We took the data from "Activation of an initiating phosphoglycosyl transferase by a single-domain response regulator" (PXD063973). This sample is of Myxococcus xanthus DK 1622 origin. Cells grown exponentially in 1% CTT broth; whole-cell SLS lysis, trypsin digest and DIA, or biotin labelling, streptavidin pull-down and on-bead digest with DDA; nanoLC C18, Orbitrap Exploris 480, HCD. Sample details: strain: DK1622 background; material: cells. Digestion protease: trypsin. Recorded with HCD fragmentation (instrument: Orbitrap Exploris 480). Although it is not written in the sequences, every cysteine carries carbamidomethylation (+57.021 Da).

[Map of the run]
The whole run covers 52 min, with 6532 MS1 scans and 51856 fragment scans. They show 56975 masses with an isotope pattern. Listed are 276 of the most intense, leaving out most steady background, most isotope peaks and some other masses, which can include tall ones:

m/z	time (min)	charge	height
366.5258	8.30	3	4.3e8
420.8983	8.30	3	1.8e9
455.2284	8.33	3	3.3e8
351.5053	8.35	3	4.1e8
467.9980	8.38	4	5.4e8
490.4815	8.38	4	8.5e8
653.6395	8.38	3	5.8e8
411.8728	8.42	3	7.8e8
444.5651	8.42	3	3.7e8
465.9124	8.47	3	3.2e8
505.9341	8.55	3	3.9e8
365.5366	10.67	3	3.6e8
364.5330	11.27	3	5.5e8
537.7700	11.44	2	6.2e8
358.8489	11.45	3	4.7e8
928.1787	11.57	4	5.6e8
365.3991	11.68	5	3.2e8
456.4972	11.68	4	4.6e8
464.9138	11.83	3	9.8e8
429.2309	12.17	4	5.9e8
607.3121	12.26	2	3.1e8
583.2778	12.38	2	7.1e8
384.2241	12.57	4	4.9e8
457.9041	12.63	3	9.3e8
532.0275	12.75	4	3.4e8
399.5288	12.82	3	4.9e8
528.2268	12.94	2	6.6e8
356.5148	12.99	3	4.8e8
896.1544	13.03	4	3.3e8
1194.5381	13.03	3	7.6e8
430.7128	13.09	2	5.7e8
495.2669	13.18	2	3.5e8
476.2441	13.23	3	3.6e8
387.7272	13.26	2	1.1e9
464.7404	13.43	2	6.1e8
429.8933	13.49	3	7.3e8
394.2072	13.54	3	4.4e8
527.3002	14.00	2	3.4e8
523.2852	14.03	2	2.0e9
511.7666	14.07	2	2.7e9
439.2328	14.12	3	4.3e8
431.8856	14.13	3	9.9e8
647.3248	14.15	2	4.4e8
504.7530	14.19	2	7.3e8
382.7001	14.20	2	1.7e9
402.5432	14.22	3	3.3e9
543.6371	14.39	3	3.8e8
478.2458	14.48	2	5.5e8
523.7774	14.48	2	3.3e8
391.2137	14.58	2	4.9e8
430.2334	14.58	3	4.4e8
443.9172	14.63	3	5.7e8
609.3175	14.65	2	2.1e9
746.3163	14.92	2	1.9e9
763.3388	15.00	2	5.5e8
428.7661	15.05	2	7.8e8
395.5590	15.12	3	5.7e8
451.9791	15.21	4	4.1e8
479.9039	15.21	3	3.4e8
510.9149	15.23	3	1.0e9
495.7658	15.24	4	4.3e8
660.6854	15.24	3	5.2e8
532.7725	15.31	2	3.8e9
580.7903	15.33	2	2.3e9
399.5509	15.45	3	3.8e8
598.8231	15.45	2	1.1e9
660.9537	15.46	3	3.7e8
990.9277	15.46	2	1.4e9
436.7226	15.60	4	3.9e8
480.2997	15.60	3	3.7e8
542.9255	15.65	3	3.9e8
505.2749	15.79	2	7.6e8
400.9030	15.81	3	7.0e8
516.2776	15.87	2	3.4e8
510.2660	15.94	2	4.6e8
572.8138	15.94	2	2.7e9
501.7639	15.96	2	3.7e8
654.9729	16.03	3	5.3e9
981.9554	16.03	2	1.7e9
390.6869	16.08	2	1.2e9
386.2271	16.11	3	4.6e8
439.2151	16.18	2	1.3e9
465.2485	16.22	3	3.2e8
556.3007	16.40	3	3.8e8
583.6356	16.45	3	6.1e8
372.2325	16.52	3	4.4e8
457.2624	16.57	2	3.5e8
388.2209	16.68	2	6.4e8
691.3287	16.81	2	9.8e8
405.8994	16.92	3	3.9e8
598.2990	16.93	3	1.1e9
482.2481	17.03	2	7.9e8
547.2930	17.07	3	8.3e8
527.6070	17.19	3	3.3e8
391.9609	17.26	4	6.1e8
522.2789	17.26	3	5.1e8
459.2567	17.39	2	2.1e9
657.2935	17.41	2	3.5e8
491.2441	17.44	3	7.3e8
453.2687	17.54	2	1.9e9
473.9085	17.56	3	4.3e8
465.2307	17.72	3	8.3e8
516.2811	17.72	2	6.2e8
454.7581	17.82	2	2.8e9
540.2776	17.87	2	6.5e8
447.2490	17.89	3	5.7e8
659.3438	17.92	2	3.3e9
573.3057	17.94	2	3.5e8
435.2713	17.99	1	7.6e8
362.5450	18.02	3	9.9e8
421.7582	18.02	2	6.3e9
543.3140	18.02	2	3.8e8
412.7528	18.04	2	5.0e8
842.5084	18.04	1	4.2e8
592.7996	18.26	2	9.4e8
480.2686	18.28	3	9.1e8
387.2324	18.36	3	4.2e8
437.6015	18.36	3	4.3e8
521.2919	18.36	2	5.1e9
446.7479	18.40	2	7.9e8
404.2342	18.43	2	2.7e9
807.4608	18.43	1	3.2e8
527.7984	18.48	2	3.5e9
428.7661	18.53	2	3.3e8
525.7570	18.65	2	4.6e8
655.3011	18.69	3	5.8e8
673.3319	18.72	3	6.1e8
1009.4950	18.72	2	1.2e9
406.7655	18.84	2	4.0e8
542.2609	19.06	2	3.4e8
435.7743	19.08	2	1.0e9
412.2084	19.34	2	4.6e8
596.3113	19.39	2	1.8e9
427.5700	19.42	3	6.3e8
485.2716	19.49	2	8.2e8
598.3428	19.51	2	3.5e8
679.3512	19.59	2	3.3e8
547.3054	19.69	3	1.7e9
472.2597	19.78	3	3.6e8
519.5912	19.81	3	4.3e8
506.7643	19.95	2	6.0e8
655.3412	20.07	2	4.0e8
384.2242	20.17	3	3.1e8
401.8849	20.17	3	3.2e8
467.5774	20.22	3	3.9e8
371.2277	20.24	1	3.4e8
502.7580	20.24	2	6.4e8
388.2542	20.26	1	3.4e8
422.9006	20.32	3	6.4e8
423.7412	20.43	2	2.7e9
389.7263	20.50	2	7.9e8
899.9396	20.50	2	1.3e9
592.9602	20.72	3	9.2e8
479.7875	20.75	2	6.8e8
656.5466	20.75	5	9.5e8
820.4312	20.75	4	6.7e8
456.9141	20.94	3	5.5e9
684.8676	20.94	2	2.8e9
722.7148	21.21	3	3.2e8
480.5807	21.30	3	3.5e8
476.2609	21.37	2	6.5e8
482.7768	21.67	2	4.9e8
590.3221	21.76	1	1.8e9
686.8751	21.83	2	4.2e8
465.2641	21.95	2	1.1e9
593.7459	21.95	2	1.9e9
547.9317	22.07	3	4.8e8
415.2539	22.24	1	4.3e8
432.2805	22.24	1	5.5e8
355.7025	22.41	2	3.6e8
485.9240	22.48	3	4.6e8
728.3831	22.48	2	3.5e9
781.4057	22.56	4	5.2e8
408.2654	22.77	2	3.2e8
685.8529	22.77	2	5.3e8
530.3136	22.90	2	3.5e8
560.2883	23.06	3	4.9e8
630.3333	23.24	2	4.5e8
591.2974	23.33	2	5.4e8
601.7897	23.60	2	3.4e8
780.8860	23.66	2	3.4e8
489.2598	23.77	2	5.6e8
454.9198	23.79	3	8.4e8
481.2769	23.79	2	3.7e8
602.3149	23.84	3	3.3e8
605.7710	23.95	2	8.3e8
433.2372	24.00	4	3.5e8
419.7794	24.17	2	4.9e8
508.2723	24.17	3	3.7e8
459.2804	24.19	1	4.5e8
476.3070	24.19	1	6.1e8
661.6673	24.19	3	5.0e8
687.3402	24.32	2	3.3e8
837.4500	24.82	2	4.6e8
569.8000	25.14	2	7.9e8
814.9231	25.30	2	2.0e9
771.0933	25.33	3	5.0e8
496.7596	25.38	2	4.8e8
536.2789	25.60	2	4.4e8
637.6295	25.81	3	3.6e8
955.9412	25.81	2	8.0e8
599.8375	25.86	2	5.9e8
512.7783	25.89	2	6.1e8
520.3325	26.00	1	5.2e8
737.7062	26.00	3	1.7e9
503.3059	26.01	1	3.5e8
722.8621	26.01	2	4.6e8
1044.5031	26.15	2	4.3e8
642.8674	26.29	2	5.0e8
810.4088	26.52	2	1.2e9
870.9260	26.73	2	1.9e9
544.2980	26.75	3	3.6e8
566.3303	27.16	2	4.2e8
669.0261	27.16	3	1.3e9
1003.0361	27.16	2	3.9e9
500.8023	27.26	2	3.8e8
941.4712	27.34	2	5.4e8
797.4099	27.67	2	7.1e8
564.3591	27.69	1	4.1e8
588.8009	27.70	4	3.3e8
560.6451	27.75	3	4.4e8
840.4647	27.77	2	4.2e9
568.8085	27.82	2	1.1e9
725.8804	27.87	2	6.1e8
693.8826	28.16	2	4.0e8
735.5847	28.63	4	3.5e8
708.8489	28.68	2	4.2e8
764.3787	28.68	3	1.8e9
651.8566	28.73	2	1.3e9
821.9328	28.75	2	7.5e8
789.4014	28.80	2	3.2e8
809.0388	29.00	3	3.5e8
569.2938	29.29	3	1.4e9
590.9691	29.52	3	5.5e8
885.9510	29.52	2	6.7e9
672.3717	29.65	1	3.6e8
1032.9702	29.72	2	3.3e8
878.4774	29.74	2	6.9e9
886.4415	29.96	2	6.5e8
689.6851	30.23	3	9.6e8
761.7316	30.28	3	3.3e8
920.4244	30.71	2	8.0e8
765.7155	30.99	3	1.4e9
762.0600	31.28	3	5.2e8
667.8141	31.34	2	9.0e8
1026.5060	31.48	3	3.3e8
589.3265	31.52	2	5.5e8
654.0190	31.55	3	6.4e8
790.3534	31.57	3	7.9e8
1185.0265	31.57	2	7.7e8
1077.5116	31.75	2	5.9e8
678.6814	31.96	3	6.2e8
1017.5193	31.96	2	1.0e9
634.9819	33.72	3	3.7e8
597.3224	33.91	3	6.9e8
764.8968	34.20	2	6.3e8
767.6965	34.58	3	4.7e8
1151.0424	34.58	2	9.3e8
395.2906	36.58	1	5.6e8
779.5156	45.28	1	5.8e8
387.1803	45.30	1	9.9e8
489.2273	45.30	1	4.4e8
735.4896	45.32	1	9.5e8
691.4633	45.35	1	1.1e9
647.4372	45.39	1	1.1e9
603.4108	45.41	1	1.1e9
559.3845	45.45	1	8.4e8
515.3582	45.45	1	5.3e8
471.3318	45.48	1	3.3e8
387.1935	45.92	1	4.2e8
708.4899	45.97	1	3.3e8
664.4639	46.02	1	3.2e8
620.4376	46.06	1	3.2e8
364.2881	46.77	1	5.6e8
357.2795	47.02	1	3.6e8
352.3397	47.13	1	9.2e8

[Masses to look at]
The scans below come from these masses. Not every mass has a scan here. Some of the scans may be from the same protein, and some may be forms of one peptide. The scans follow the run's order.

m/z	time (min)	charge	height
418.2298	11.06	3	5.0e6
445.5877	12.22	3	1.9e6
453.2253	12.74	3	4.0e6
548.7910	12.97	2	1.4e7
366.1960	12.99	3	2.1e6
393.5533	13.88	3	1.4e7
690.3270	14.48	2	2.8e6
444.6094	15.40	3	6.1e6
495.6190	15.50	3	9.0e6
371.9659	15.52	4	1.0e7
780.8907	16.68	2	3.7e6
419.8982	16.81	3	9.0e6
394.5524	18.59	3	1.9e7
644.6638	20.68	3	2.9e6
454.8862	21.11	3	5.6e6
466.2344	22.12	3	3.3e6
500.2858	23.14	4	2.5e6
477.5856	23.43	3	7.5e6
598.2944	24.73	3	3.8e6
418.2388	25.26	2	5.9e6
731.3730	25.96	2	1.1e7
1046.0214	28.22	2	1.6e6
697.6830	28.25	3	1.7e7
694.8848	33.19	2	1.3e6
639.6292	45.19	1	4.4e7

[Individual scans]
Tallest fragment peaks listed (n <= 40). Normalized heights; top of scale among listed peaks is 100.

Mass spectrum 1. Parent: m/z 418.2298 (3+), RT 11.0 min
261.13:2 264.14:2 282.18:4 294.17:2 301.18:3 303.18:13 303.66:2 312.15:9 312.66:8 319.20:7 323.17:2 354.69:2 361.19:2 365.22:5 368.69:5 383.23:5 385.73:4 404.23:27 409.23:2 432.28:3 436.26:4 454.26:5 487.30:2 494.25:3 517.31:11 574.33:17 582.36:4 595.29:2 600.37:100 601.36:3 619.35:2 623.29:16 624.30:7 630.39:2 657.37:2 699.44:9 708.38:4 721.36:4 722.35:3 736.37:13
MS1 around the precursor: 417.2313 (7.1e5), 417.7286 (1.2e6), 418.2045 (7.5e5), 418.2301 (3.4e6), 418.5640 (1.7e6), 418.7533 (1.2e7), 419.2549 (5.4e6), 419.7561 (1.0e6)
Best candidate: RHAEELITAGR
Conf.: almost certain
Source protein: Pseudouridine synthase (rluB, Q1D5Q2)
Assigned peaks: 294.17 b2, 303.18 y3, 312.15 b5²⁺, 368.69 b6²⁺, 404.23 y4, 494.25 b4, 517.31 y5, 595.29 a5, 623.29 b5, 630.39 y6, 708.38 a6, 736.37 b6
Apparently also in the isolation window: HVPALTAK, 2+, precursor 418.75. Ions: 319.20 y3, 432.28 y4, 600.37 y6, 619.35 b6, 699.44 y7

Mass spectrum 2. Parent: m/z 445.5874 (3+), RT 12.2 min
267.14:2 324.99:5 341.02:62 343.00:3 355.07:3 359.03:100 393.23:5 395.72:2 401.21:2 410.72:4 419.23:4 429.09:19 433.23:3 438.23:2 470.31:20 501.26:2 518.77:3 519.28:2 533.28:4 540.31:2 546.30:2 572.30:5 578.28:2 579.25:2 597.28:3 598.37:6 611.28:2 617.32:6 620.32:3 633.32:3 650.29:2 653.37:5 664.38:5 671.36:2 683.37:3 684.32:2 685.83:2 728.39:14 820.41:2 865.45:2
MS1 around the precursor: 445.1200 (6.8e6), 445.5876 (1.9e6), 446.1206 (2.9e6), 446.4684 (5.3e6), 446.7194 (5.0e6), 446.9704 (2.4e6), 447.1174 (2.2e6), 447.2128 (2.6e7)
Best candidate: RLCAAVGHPVVR
Conf.: almost certain
Source protein: Pseudouridine synthase (rluB, Q1D5Q2)
Assigned peaks: 433.23 b8²⁺, 470.31 y4, 501.26 b4, 533.28 y10²⁺, 572.30 b5, 664.38 y6, 671.36 b6, 728.39 b7, 865.45 b8
Apparently also in the isolation window: AEHGPSASGM[+15.9949]AFR, 3+, precursor 445.20. Ions: 393.23 y3, 579.25 b6, 597.28 y5, 650.29 b7, 684.32 y6

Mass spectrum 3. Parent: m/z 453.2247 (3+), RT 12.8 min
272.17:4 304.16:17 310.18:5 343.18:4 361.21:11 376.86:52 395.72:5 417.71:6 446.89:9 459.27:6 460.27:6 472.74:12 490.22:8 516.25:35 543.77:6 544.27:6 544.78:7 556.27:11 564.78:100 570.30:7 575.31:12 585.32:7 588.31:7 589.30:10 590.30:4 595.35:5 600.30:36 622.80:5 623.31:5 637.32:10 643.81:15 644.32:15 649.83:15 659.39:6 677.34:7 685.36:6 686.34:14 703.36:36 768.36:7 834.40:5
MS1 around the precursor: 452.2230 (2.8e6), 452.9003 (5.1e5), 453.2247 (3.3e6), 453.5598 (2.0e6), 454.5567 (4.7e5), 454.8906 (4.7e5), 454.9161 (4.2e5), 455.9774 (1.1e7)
Best candidate: ASAPSWSNERPR
Conf.: almost certain
Source protein: Pseudouridine synthase (rluB, Q1D5Q2)
Assigned peaks: 272.17 y2, 376.86 y9³⁺, 472.74 y7²⁺, 516.25 y8²⁺, 556.27 y9-NH3²⁺, 564.78 y9²⁺, 600.30 y10²⁺, 643.81 y11²⁺

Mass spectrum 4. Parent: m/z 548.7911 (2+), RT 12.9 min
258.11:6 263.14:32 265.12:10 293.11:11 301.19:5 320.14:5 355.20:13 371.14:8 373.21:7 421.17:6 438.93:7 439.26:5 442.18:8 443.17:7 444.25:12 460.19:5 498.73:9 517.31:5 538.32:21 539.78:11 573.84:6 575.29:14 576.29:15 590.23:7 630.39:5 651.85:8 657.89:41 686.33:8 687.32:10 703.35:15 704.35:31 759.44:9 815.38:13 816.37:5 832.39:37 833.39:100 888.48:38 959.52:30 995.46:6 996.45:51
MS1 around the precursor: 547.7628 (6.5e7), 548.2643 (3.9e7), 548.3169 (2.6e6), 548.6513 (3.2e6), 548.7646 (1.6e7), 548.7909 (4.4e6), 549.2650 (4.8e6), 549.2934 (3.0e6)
Best candidate: HAEELITAGR
Conf.: almost certain
Source protein: Pseudouridine synthase (rluB, Q1D5Q2)
Assigned peaks: 320.14 b3-H2O, 517.31 y5, 539.78 precursor-H2O²⁺, 630.39 y6, 759.44 y7, 888.48 y8, 959.52 y9
Apparently also in the isolation window: VYEQMAEPK, 2+, precursor 547.76. Ions: 263.14 b2, 373.21 y3, 444.25 y4, 575.29 y5, 703.35 y6, 832.39 y7

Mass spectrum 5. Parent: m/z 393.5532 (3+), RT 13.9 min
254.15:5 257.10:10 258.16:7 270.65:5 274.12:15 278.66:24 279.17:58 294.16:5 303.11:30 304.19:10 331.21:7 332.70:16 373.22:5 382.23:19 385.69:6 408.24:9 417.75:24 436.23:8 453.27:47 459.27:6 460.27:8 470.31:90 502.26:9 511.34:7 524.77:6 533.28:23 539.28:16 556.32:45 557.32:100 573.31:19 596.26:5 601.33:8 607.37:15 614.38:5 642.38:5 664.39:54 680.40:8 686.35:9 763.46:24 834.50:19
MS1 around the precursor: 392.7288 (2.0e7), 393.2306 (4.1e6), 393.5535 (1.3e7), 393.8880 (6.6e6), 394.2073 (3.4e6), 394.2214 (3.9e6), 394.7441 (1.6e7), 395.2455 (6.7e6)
Against scan 2, the neutral mass is about 156.10 Da lighter. Shared peaks include that scan's y4, y6 and y10²⁺.
Best candidate: LCAAVGHPVVR
Conf.: almost certain
Source protein: Pseudouridine synthase (rluB, Q1D5Q2)
Assigned peaks: 274.12 b2, 294.16 internal-VGH, 303.11 internal-CAA, 304.19 y5²⁺, 332.70 y6²⁺, 382.23 y7²⁺, 417.75 y8²⁺, 453.27 y9²⁺, 470.31 y4, 524.77 y10-NH3²⁺, 533.28 y10²⁺, 607.37 y5, 664.39 y6, 763.46 y7, 834.50 y8

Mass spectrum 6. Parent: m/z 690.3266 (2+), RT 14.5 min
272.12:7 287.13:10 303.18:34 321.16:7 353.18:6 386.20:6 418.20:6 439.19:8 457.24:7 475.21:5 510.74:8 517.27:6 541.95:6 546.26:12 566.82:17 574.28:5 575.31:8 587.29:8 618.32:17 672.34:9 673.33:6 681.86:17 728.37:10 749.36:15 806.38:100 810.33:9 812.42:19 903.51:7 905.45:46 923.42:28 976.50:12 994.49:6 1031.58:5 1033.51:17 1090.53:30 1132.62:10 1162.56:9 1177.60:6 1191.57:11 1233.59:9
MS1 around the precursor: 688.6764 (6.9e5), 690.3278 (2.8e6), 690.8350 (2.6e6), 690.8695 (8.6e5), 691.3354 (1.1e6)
Best candidate: TSTGGAVGMTVDQR
Conf.: highly likely
Source protein: 3-keto-5-aminohexanoate cleavage protein (MXAN_4384, Q1D466)
Assigned peaks: 272.12 b3-H2O, 287.13 internal-TGGA, 303.18 y2, 418.20 y3, 475.21 b6, 517.27 y4, 574.28 b7, 587.29 y12-H2O²⁺, 618.32 y5, 749.36 y6, 806.38 y7, 905.45 y8, 976.50 y9, 1033.51 y10, 1090.53 y11, 1191.57 y12

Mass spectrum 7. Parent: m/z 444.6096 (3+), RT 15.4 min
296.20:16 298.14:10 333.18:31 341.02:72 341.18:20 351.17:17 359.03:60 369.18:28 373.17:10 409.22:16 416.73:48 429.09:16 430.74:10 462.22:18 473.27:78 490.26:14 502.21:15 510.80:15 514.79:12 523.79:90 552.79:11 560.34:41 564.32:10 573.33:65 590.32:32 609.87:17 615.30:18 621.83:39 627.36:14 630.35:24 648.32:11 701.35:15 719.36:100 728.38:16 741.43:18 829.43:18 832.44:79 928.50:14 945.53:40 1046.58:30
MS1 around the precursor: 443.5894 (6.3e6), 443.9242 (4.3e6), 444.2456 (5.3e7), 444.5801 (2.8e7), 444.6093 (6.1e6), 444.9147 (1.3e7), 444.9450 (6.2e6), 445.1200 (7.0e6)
Best candidate: IVVAEGRPHLIK
Conf.: highly likely
Source protein: Pseudouridine synthase (rluB, Q1D5Q2)
Assigned peaks: 510.80 y9²⁺, 560.34 y10²⁺, 609.87 y11²⁺

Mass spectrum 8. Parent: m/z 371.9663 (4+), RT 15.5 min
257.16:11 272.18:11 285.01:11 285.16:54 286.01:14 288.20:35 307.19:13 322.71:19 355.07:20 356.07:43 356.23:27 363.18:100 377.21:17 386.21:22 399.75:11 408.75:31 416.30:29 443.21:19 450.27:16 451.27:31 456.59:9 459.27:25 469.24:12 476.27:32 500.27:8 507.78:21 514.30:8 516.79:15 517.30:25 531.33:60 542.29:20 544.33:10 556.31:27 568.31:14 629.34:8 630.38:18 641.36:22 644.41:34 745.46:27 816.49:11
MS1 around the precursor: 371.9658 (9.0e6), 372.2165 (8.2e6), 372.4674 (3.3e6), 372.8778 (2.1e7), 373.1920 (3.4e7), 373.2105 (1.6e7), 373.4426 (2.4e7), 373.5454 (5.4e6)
Best candidate: VKGAPDTATLDKLR
Conf.: almost certain
Source protein: Pseudouridine synthase (rluB, Q1D5Q2)
Assigned peaks: 257.16 y4-H2O²⁺, 288.20 y2, 322.71 y5²⁺, 356.23 b4, 377.21 y10³⁺, 399.75 y7-H2O²⁺, 408.75 y7²⁺, 416.30 y3, 450.27 y8-H2O²⁺, 459.27 y8²⁺, 507.78 y9-H2O²⁺, 516.79 y9²⁺, 531.33 y4, 556.31 y10-H2O²⁺, 568.31 b6, 629.34 y12²⁺, 644.41 y5, 745.46 y6, 816.49 y7
Apparently also in the isolation window: GLKENVIMGR, 3+, precursor 372.88. Ions: 363.18 y3, 476.27 y4, 542.29 b5, 641.36 b6

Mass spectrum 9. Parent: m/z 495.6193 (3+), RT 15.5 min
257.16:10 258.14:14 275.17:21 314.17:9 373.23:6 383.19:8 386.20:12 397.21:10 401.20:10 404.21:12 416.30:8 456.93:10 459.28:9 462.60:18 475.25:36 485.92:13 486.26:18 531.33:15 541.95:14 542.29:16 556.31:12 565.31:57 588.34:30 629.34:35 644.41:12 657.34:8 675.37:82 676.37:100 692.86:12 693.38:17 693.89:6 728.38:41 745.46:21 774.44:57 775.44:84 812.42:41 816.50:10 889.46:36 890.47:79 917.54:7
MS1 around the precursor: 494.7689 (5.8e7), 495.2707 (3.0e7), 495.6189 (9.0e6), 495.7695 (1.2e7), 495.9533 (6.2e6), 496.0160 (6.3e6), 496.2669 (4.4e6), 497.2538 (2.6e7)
Same neutral mass as scan 8, at another charge and at about the same time. Recurring here: that scan's y3, y4, y5, y6, y7, y8²⁺ and y12²⁺.
Best candidate: VKGAPDTATLDKLR
Conf.: almost certain
Source protein: Pseudouridine synthase (rluB, Q1D5Q2)
Assigned peaks: 257.16 y4-H2O²⁺, 373.23 y6²⁺, 416.30 y3, 459.28 y8²⁺, 462.60 y13³⁺, 531.33 y4, 556.31 y10-H2O²⁺, 565.31 y10²⁺, 629.34 y12²⁺, 644.41 y5, 745.46 y6, 816.50 y7, 917.54 y8
Apparently also in the isolation window: VDVSLAEQK, 2+, precursor 494.77. Ions: 275.17 y2, 314.17 b3, 401.20 b4, 404.21 y3, 475.25 y4, 588.34 y5, 675.37 y6, 774.44 y7, 889.46 y8

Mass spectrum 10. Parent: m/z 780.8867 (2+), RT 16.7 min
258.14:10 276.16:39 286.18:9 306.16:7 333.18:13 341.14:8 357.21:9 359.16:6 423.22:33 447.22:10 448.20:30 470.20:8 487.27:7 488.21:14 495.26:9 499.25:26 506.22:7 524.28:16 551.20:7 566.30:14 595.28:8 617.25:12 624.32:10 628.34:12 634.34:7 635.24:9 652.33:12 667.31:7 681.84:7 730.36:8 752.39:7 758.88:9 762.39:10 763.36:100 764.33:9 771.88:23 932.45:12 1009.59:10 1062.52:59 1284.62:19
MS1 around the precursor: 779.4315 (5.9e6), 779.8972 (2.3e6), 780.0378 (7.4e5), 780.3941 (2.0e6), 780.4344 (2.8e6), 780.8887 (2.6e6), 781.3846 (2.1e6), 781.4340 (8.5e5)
Best candidate: TPDGKPSQDAELFR
Conf.: highly likely
Source protein: 3-keto-5-aminohexanoate cleavage protein (MXAN_4384, Q1D466)
Assigned peaks: 499.25 b5, 624.32 y11²⁺, 681.84 y12²⁺, 730.36 y13²⁺, 771.88 precursor-H2O²⁺, 1062.52 y9

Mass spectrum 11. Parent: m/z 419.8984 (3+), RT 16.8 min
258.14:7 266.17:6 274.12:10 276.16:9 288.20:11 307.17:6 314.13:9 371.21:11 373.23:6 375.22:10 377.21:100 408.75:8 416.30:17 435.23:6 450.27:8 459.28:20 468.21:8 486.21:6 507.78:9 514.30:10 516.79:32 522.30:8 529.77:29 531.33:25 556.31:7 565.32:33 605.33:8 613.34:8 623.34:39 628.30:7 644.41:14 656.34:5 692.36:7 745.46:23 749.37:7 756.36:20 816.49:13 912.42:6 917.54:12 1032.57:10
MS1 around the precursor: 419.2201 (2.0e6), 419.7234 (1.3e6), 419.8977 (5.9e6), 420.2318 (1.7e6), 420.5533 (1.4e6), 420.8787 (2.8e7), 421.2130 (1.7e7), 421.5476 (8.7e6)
Compared with scan 9, this peptide measures about 227.16 Da lighter. Shared peaks include scan 9's y4, y5, y6, y6²⁺, y7, y8, y8²⁺ and y10²⁺.
Best candidate: GAPDTATLDKLR
Conf.: almost certain
Source protein: Pseudouridine synthase (rluB, Q1D5Q2)
Assigned peaks: 266.17 y4²⁺, 288.20 y2, 314.13 internal-PDT, 373.23 y6²⁺, 377.21 y10³⁺, 408.75 y7²⁺, 416.30 y3, 450.27 y8-H2O²⁺, 459.28 y8²⁺, 507.78 y9-H2O²⁺, 514.30 y4-NH3, 516.79 y9²⁺, 531.33 y4, 556.31 y10-H2O²⁺, 565.32 y10²⁺, 644.41 y5, 745.46 y6, 816.49 y7, 917.54 y8, 1032.57 y9

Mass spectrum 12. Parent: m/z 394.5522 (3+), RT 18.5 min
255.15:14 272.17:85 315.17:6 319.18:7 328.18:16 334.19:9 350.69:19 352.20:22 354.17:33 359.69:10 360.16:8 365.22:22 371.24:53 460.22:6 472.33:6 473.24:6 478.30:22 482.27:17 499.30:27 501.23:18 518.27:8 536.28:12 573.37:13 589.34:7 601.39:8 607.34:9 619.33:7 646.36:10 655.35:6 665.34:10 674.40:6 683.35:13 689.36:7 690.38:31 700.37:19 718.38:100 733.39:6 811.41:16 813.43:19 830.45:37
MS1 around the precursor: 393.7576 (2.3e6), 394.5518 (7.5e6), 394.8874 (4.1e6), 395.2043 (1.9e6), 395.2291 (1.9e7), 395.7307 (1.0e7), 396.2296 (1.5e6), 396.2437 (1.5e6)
Best candidate: LTHPSFQVPR
Conf.: almost certain
Source protein: Pseudouridine synthase (rluB, Q1D5Q2)
Assigned peaks: 255.15 y2-NH3, 272.17 y2, 334.19 b3-H2O, 352.20 b3, 371.24 y3, 460.22 internal-PSFQ, 482.27 y4-NH3, 499.30 y4, 518.27 b5-H2O, 536.28 b5, 646.36 y5, 655.35 a6, 665.34 b6-H2O, 683.35 b6, 733.39 y6, 811.41 b7, 813.43 y7-NH3, 830.45 y7

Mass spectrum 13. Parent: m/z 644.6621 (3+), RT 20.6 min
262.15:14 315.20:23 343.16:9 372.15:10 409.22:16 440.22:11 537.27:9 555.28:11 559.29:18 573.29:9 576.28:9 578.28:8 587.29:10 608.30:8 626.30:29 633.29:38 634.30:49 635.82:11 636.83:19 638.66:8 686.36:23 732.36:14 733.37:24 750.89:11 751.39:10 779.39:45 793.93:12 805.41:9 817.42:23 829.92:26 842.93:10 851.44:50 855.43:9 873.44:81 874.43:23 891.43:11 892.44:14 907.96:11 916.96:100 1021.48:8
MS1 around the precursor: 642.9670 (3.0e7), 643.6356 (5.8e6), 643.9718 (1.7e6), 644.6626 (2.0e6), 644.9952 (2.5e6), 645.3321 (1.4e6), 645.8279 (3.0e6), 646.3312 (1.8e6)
Best candidate: VSSTGEVVEEERNVLER
Conf.: almost certain
Source protein: Lipoprotein (MXAN_2231, Q1DA71)
Assigned peaks: 587.29 y9²⁺, 636.83 y10²⁺, 638.66 precursor-H2O³⁺, 686.36 y11²⁺, 750.89 y12²⁺, 779.39 y13²⁺, 829.92 y14²⁺, 873.44 y15²⁺, 907.96 y16-H2O²⁺, 916.96 y16²⁺

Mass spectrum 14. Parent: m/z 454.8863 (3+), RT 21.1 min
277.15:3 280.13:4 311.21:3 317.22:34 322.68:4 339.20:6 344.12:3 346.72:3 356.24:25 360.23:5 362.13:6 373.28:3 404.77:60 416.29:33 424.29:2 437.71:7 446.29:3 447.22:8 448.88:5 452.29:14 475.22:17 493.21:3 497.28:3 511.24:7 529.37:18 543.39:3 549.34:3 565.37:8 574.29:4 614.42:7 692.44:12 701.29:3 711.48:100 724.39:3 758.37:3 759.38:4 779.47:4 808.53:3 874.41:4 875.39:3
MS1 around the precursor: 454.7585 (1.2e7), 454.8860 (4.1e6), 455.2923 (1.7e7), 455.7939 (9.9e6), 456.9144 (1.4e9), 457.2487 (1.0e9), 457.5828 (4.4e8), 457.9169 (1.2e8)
Best candidate: QNVFDDFHAAAK
Conf.: highly likely
Source protein: prolyl oligopeptidase (MXAN_3129, Q1D7P1)
Assigned peaks: 322.68 y6²⁺, 360.23 y4, 437.71 y8²⁺, 448.88 precursor-H2O³⁺, 493.21 b8-H2O²⁺, 497.28 y5, 511.24 y9²⁺, 701.29 b6-H2O, 759.38 y7, 874.41 y8
Apparently also in the isolation window: ESYLVIGK, 2+, precursor 454.76. Ions: 317.22 y3, 416.29 y4, 529.37 y5, 692.44 y6, 779.47 y7

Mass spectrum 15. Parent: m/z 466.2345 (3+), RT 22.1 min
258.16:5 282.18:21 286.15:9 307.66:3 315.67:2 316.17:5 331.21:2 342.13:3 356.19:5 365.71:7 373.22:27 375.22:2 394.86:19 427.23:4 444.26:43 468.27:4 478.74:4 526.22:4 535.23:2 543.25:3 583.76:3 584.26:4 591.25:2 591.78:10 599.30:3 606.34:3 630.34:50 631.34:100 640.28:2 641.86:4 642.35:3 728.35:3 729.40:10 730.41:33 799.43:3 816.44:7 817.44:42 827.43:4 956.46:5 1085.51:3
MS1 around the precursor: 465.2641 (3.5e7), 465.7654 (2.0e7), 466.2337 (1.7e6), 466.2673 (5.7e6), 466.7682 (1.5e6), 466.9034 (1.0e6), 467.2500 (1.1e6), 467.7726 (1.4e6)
Best candidate: LTPEDLEMHVGR
Conf.: highly likely
Source protein: Methyltransferase, RsmB/NOP family (MXAN_2578, Q1D976)
Assigned peaks: 331.21 y3, 394.86 y10³⁺, 468.27 y4, 478.74 y8²⁺, 543.25 y9²⁺, 591.78 y10²⁺, 599.30 y5, 728.35 y6, 956.46 y8, 1085.51 y9
Apparently also in the isolation window: LSVWAPTR, 2+, precursor 465.26. Ions: 373.22 y3, 444.26 y4, 630.34 y5, 729.40 y6, 816.44 y7

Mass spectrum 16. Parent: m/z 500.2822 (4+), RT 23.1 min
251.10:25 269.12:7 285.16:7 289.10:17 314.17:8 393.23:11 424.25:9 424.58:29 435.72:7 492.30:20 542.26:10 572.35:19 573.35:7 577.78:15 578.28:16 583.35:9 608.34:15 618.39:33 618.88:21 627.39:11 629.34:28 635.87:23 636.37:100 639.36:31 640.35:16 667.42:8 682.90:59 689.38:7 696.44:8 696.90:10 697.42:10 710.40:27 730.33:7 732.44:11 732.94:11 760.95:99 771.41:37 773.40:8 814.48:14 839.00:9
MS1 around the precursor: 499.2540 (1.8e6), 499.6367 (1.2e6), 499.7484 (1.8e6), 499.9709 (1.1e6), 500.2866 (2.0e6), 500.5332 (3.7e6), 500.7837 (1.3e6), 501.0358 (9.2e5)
Best candidate: SYAGVGVEGLRPGELRPLK
Conf.: highly likely
Source protein: Pseudouridine synthase (rluB, Q1D5Q2)
Assigned peaks: 251.10 b2, 285.16 internal-AGVG, 583.35 y17³⁺, 618.39 y11²⁺, 682.90 y12²⁺, 732.44 y13²⁺, 732.94 y13²⁺ isotope, 760.95 y14²⁺, 839.00 y16²⁺

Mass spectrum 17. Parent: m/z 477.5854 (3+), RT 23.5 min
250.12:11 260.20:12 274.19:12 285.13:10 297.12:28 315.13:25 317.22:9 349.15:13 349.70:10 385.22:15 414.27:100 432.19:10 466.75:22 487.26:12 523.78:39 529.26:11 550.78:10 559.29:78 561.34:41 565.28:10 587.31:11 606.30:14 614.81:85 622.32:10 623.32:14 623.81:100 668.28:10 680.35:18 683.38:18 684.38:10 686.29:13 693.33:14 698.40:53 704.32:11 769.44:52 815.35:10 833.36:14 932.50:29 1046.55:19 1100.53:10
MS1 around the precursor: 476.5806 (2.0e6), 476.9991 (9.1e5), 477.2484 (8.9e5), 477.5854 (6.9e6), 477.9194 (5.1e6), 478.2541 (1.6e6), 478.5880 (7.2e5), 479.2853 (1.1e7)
Best candidate: not identified

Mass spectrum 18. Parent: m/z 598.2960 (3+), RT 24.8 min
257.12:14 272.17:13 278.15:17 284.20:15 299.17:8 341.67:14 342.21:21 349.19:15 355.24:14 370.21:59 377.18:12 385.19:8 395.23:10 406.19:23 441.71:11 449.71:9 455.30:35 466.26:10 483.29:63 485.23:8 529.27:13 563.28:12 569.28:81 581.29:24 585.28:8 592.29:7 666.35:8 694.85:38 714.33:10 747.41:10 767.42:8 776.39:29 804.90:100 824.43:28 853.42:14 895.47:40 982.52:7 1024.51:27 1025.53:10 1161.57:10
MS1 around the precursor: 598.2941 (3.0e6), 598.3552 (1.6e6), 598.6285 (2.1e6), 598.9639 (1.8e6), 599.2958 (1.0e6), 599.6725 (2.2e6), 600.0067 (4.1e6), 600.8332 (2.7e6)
Best candidate: SPGYGGLHEAGGTLFAMK
Conf.: almost certain
Source protein: prolyl oligopeptidase (MXAN_3129, Q1D7P1)
Assigned peaks: 278.15 y2, 349.19 y3, 385.19 b8²⁺, 449.71 b9²⁺, 485.23 b10²⁺, 569.28 y17³⁺, 581.29 y11²⁺, 592.29 precursor-H2O³⁺, 666.35 y13²⁺, 694.85 y14²⁺, 767.42 y7, 776.39 y15²⁺, 804.90 y16²⁺, 824.43 y8, 853.42 y17²⁺, 895.47 y9, 1024.51 y10, 1161.57 y11

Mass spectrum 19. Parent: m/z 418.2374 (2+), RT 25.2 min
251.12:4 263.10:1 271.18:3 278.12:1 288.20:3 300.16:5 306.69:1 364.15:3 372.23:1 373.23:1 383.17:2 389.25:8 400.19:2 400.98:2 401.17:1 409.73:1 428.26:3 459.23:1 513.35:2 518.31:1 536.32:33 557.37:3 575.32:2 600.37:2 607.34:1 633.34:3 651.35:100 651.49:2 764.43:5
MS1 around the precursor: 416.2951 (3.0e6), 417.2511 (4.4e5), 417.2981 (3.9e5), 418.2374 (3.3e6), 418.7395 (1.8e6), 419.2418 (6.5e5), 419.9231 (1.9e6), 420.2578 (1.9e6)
Best candidate: ALDFTLR
Conf.: almost certain
Source protein: Methyltransferase, RsmB/NOP family (MXAN_2578, Q1D976)
Assigned peaks: 263.10 internal-DF, 271.18 y2-NH3, 288.20 y2, 300.16 b3, 364.15 internal-DFT, 389.25 y3, 518.31 y4-H2O, 536.32 y4, 633.34 y5-H2O, 651.35 y5, 764.43 y6

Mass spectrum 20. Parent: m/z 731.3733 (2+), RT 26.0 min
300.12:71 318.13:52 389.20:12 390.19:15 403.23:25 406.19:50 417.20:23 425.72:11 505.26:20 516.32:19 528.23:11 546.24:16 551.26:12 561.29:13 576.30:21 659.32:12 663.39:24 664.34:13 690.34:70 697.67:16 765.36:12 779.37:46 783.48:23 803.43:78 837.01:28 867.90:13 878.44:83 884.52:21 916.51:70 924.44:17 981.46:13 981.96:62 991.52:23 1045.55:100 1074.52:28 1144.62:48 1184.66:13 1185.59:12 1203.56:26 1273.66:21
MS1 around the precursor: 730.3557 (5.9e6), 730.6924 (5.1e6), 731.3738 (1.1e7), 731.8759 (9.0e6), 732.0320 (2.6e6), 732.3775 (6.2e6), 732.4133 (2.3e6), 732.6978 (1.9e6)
Best candidate: TSEVELLNAVSDGK
Conf.: almost certain
Source protein: Pseudouridine synthase (rluB, Q1D5Q2)
Assigned peaks: 300.12 b3-H2O, 318.13 b3, 389.20 a4, 406.19 y4, 417.20 b4, 505.26 y5, 528.23 b5-H2O, 546.24 b5, 576.30 y6, 659.32 b6, 690.34 y7, 803.43 y8, 916.51 y9, 1045.55 y10, 1144.62 y11, 1273.66 y12

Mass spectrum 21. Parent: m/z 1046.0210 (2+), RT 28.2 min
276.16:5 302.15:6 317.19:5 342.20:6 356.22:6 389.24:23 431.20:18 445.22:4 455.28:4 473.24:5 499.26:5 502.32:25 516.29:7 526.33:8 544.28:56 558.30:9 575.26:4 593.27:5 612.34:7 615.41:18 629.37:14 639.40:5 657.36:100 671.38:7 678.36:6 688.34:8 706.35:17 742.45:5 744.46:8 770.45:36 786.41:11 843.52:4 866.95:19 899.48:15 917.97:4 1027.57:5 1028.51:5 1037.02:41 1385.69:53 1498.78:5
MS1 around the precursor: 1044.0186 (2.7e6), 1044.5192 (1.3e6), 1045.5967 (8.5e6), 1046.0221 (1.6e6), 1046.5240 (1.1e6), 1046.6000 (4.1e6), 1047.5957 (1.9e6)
Best candidate: EQTPHLPITAEEIAEDAAR
Conf.: about even
Source protein: 3-keto-5-aminohexanoate cleavage protein (MXAN_4384, Q1D466), if the peptide is right
Assigned peaks: 317.19 y3, 575.26 b5-H2O, 593.27 b5, 678.36 a6, 688.34 b6-H2O, 706.35 b6, 866.95 y16²⁺, 1037.02 precursor-H2O²⁺, 1385.69 y13, 1498.78 y14

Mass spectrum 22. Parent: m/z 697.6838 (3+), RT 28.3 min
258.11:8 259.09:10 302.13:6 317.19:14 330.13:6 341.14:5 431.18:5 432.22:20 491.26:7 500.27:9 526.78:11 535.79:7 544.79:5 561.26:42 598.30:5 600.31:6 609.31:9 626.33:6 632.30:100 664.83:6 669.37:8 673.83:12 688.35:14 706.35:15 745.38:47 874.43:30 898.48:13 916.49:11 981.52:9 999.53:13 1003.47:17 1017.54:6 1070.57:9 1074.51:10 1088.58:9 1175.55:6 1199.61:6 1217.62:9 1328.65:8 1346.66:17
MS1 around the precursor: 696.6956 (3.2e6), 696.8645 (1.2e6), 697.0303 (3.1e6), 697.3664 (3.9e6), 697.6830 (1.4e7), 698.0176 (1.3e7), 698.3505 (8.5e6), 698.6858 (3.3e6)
Best candidate: EQTPHLPITAEEIAEDAAR
Conf.: almost certain
Source protein: 3-keto-5-aminohexanoate cleavage protein (MXAN_4384, Q1D466)
Assigned peaks: 258.11 b2, 259.09 internal-EE, 302.13 internal-TAE, 317.19 y3, 330.13 internal-AEE, 341.14 b3-H2O, 431.18 internal-TAEE, 432.22 y4, 500.27 b9-H2O²⁺, 535.79 b10-H2O²⁺, 544.79 b10²⁺, 561.26 y5, 600.31 b11-H2O²⁺, 609.31 b11²⁺, 632.30 y6, 664.83 b12-H2O²⁺, 673.83 b12²⁺, 688.35 b6-H2O, 706.35 b6, 745.38 y7, 874.43 y8, 898.48 b8-H2O, 916.49 b8, 999.53 b9-H2O, 1003.47 y9, 1017.54 b9, 1070.57 b10-H2O, 1074.51 y10, 1088.58 b10, 1175.55 y11, 1199.61 b11-H2O, 1217.62 b11, 1328.65 b12-H2O, 1346.66 b12

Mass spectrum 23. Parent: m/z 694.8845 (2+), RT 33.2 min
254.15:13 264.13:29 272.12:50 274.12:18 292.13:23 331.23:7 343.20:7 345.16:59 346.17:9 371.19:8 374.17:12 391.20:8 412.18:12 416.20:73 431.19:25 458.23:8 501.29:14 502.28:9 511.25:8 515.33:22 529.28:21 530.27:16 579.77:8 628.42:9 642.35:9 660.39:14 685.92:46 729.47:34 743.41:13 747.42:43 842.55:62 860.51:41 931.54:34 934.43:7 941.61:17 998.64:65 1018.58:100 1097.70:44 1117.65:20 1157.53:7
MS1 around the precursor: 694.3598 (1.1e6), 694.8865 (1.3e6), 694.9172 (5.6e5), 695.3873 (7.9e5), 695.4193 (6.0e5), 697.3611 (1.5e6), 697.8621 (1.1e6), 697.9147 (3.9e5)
Best candidate: GDVVSAISSLEALK
Conf.: almost certain
Source protein: Lipoprotein (MXAN_2231, Q1DA71)
Assigned peaks: 272.12 b3, 331.23 y3, 343.20 a4, 371.19 b4, 511.25 b6-H2O, 642.35 b7, 660.39 y6, 747.42 y7, 860.51 y8, 931.54 y9, 1018.58 y10, 1117.65 y11

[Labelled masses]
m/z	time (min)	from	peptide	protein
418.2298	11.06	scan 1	RHAEELITAGR	rluB
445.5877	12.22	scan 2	RLCAAVGHPVVR	rluB
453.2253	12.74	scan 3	ASAPSWSNERPR	rluB
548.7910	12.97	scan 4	HAEELITAGR	rluB
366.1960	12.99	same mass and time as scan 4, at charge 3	HAEELITAGR	rluB
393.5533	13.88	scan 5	LCAAVGHPVVR	rluB
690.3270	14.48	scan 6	TSTGGAVGMTVDQR	3-keto-5-aminohexanoate cleavage protein (Q1D466)
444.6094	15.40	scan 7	IVVAEGRPHLIK	rluB
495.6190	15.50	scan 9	VKGAPDTATLDKLR	rluB
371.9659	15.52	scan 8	VKGAPDTATLDKLR	rluB
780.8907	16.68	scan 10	TPDGKPSQDAELFR	3-keto-5-aminohexanoate cleavage protein (Q1D466)
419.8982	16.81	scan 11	GAPDTATLDKLR	rluB
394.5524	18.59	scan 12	LTHPSFQVPR	rluB
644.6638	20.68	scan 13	VSSTGEVVEEERNVLER	Lipoprotein (Q1DA71)
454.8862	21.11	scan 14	QNVFDDFHAAAK	prolyl oligopeptidase (Q1D7P1)
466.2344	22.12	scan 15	LTPEDLEMHVGR	Methyltransferase, RsmB/NOP family (Q1D976)
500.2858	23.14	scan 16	SYAGVGVEGLRPGELRPLK	rluB
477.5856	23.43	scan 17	unknown	-
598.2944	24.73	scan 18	SPGYGGLHEAGGTLFAMK	prolyl oligopeptidase (Q1D7P1)
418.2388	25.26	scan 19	ALDFTLR	Methyltransferase, RsmB/NOP family (Q1D976)
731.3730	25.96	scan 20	TSEVELLNAVSDGK	rluB
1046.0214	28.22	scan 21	EQTPHLPITAEEIAEDAAR (uncertain)	3-keto-5-aminohexanoate cleavage protein (Q1D466), if the peptide is right
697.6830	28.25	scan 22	EQTPHLPITAEEIAEDAAR	3-keto-5-aminohexanoate cleavage protein (Q1D466)
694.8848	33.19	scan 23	GDVVSAISSLEALK	Lipoprotein (Q1DA71)
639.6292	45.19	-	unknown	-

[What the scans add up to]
- Scans 1, 2, 3, 4, 5, 7, 8, 9, 11, 12, 16 and 20: 11 peptides of Pseudouridine synthase (rluB, Q1D5Q2). These scans cover residues 19-29, 125-134, 140-153, 182-205, 210-242 and 719-730 of its 745 residues.
- Scans 6, 10 and 22: 3 peptides of 3-keto-5-aminohexanoate cleavage protein (MXAN_4384, Q1D466). These scans cover residues 19-37, 52-65 and 81-94 of its 275 residues. Scan 21 may belong here too.
- Scans 13 and 23: 2 peptides of Lipoprotein (MXAN_2231, Q1DA71). These scans cover residues 145-158 and 222-238 of its 459 residues.
- Scans 14 and 18: 2 peptides of prolyl oligopeptidase (MXAN_3129, Q1D7P1). These scans cover residues 106-123 and 546-557 of its 735 residues.
- Scans 15 and 19: 2 peptides of Methyltransferase, RsmB/NOP family (MXAN_2578, Q1D976). These scans cover residues 62-68 and 373-384 of its 472 residues.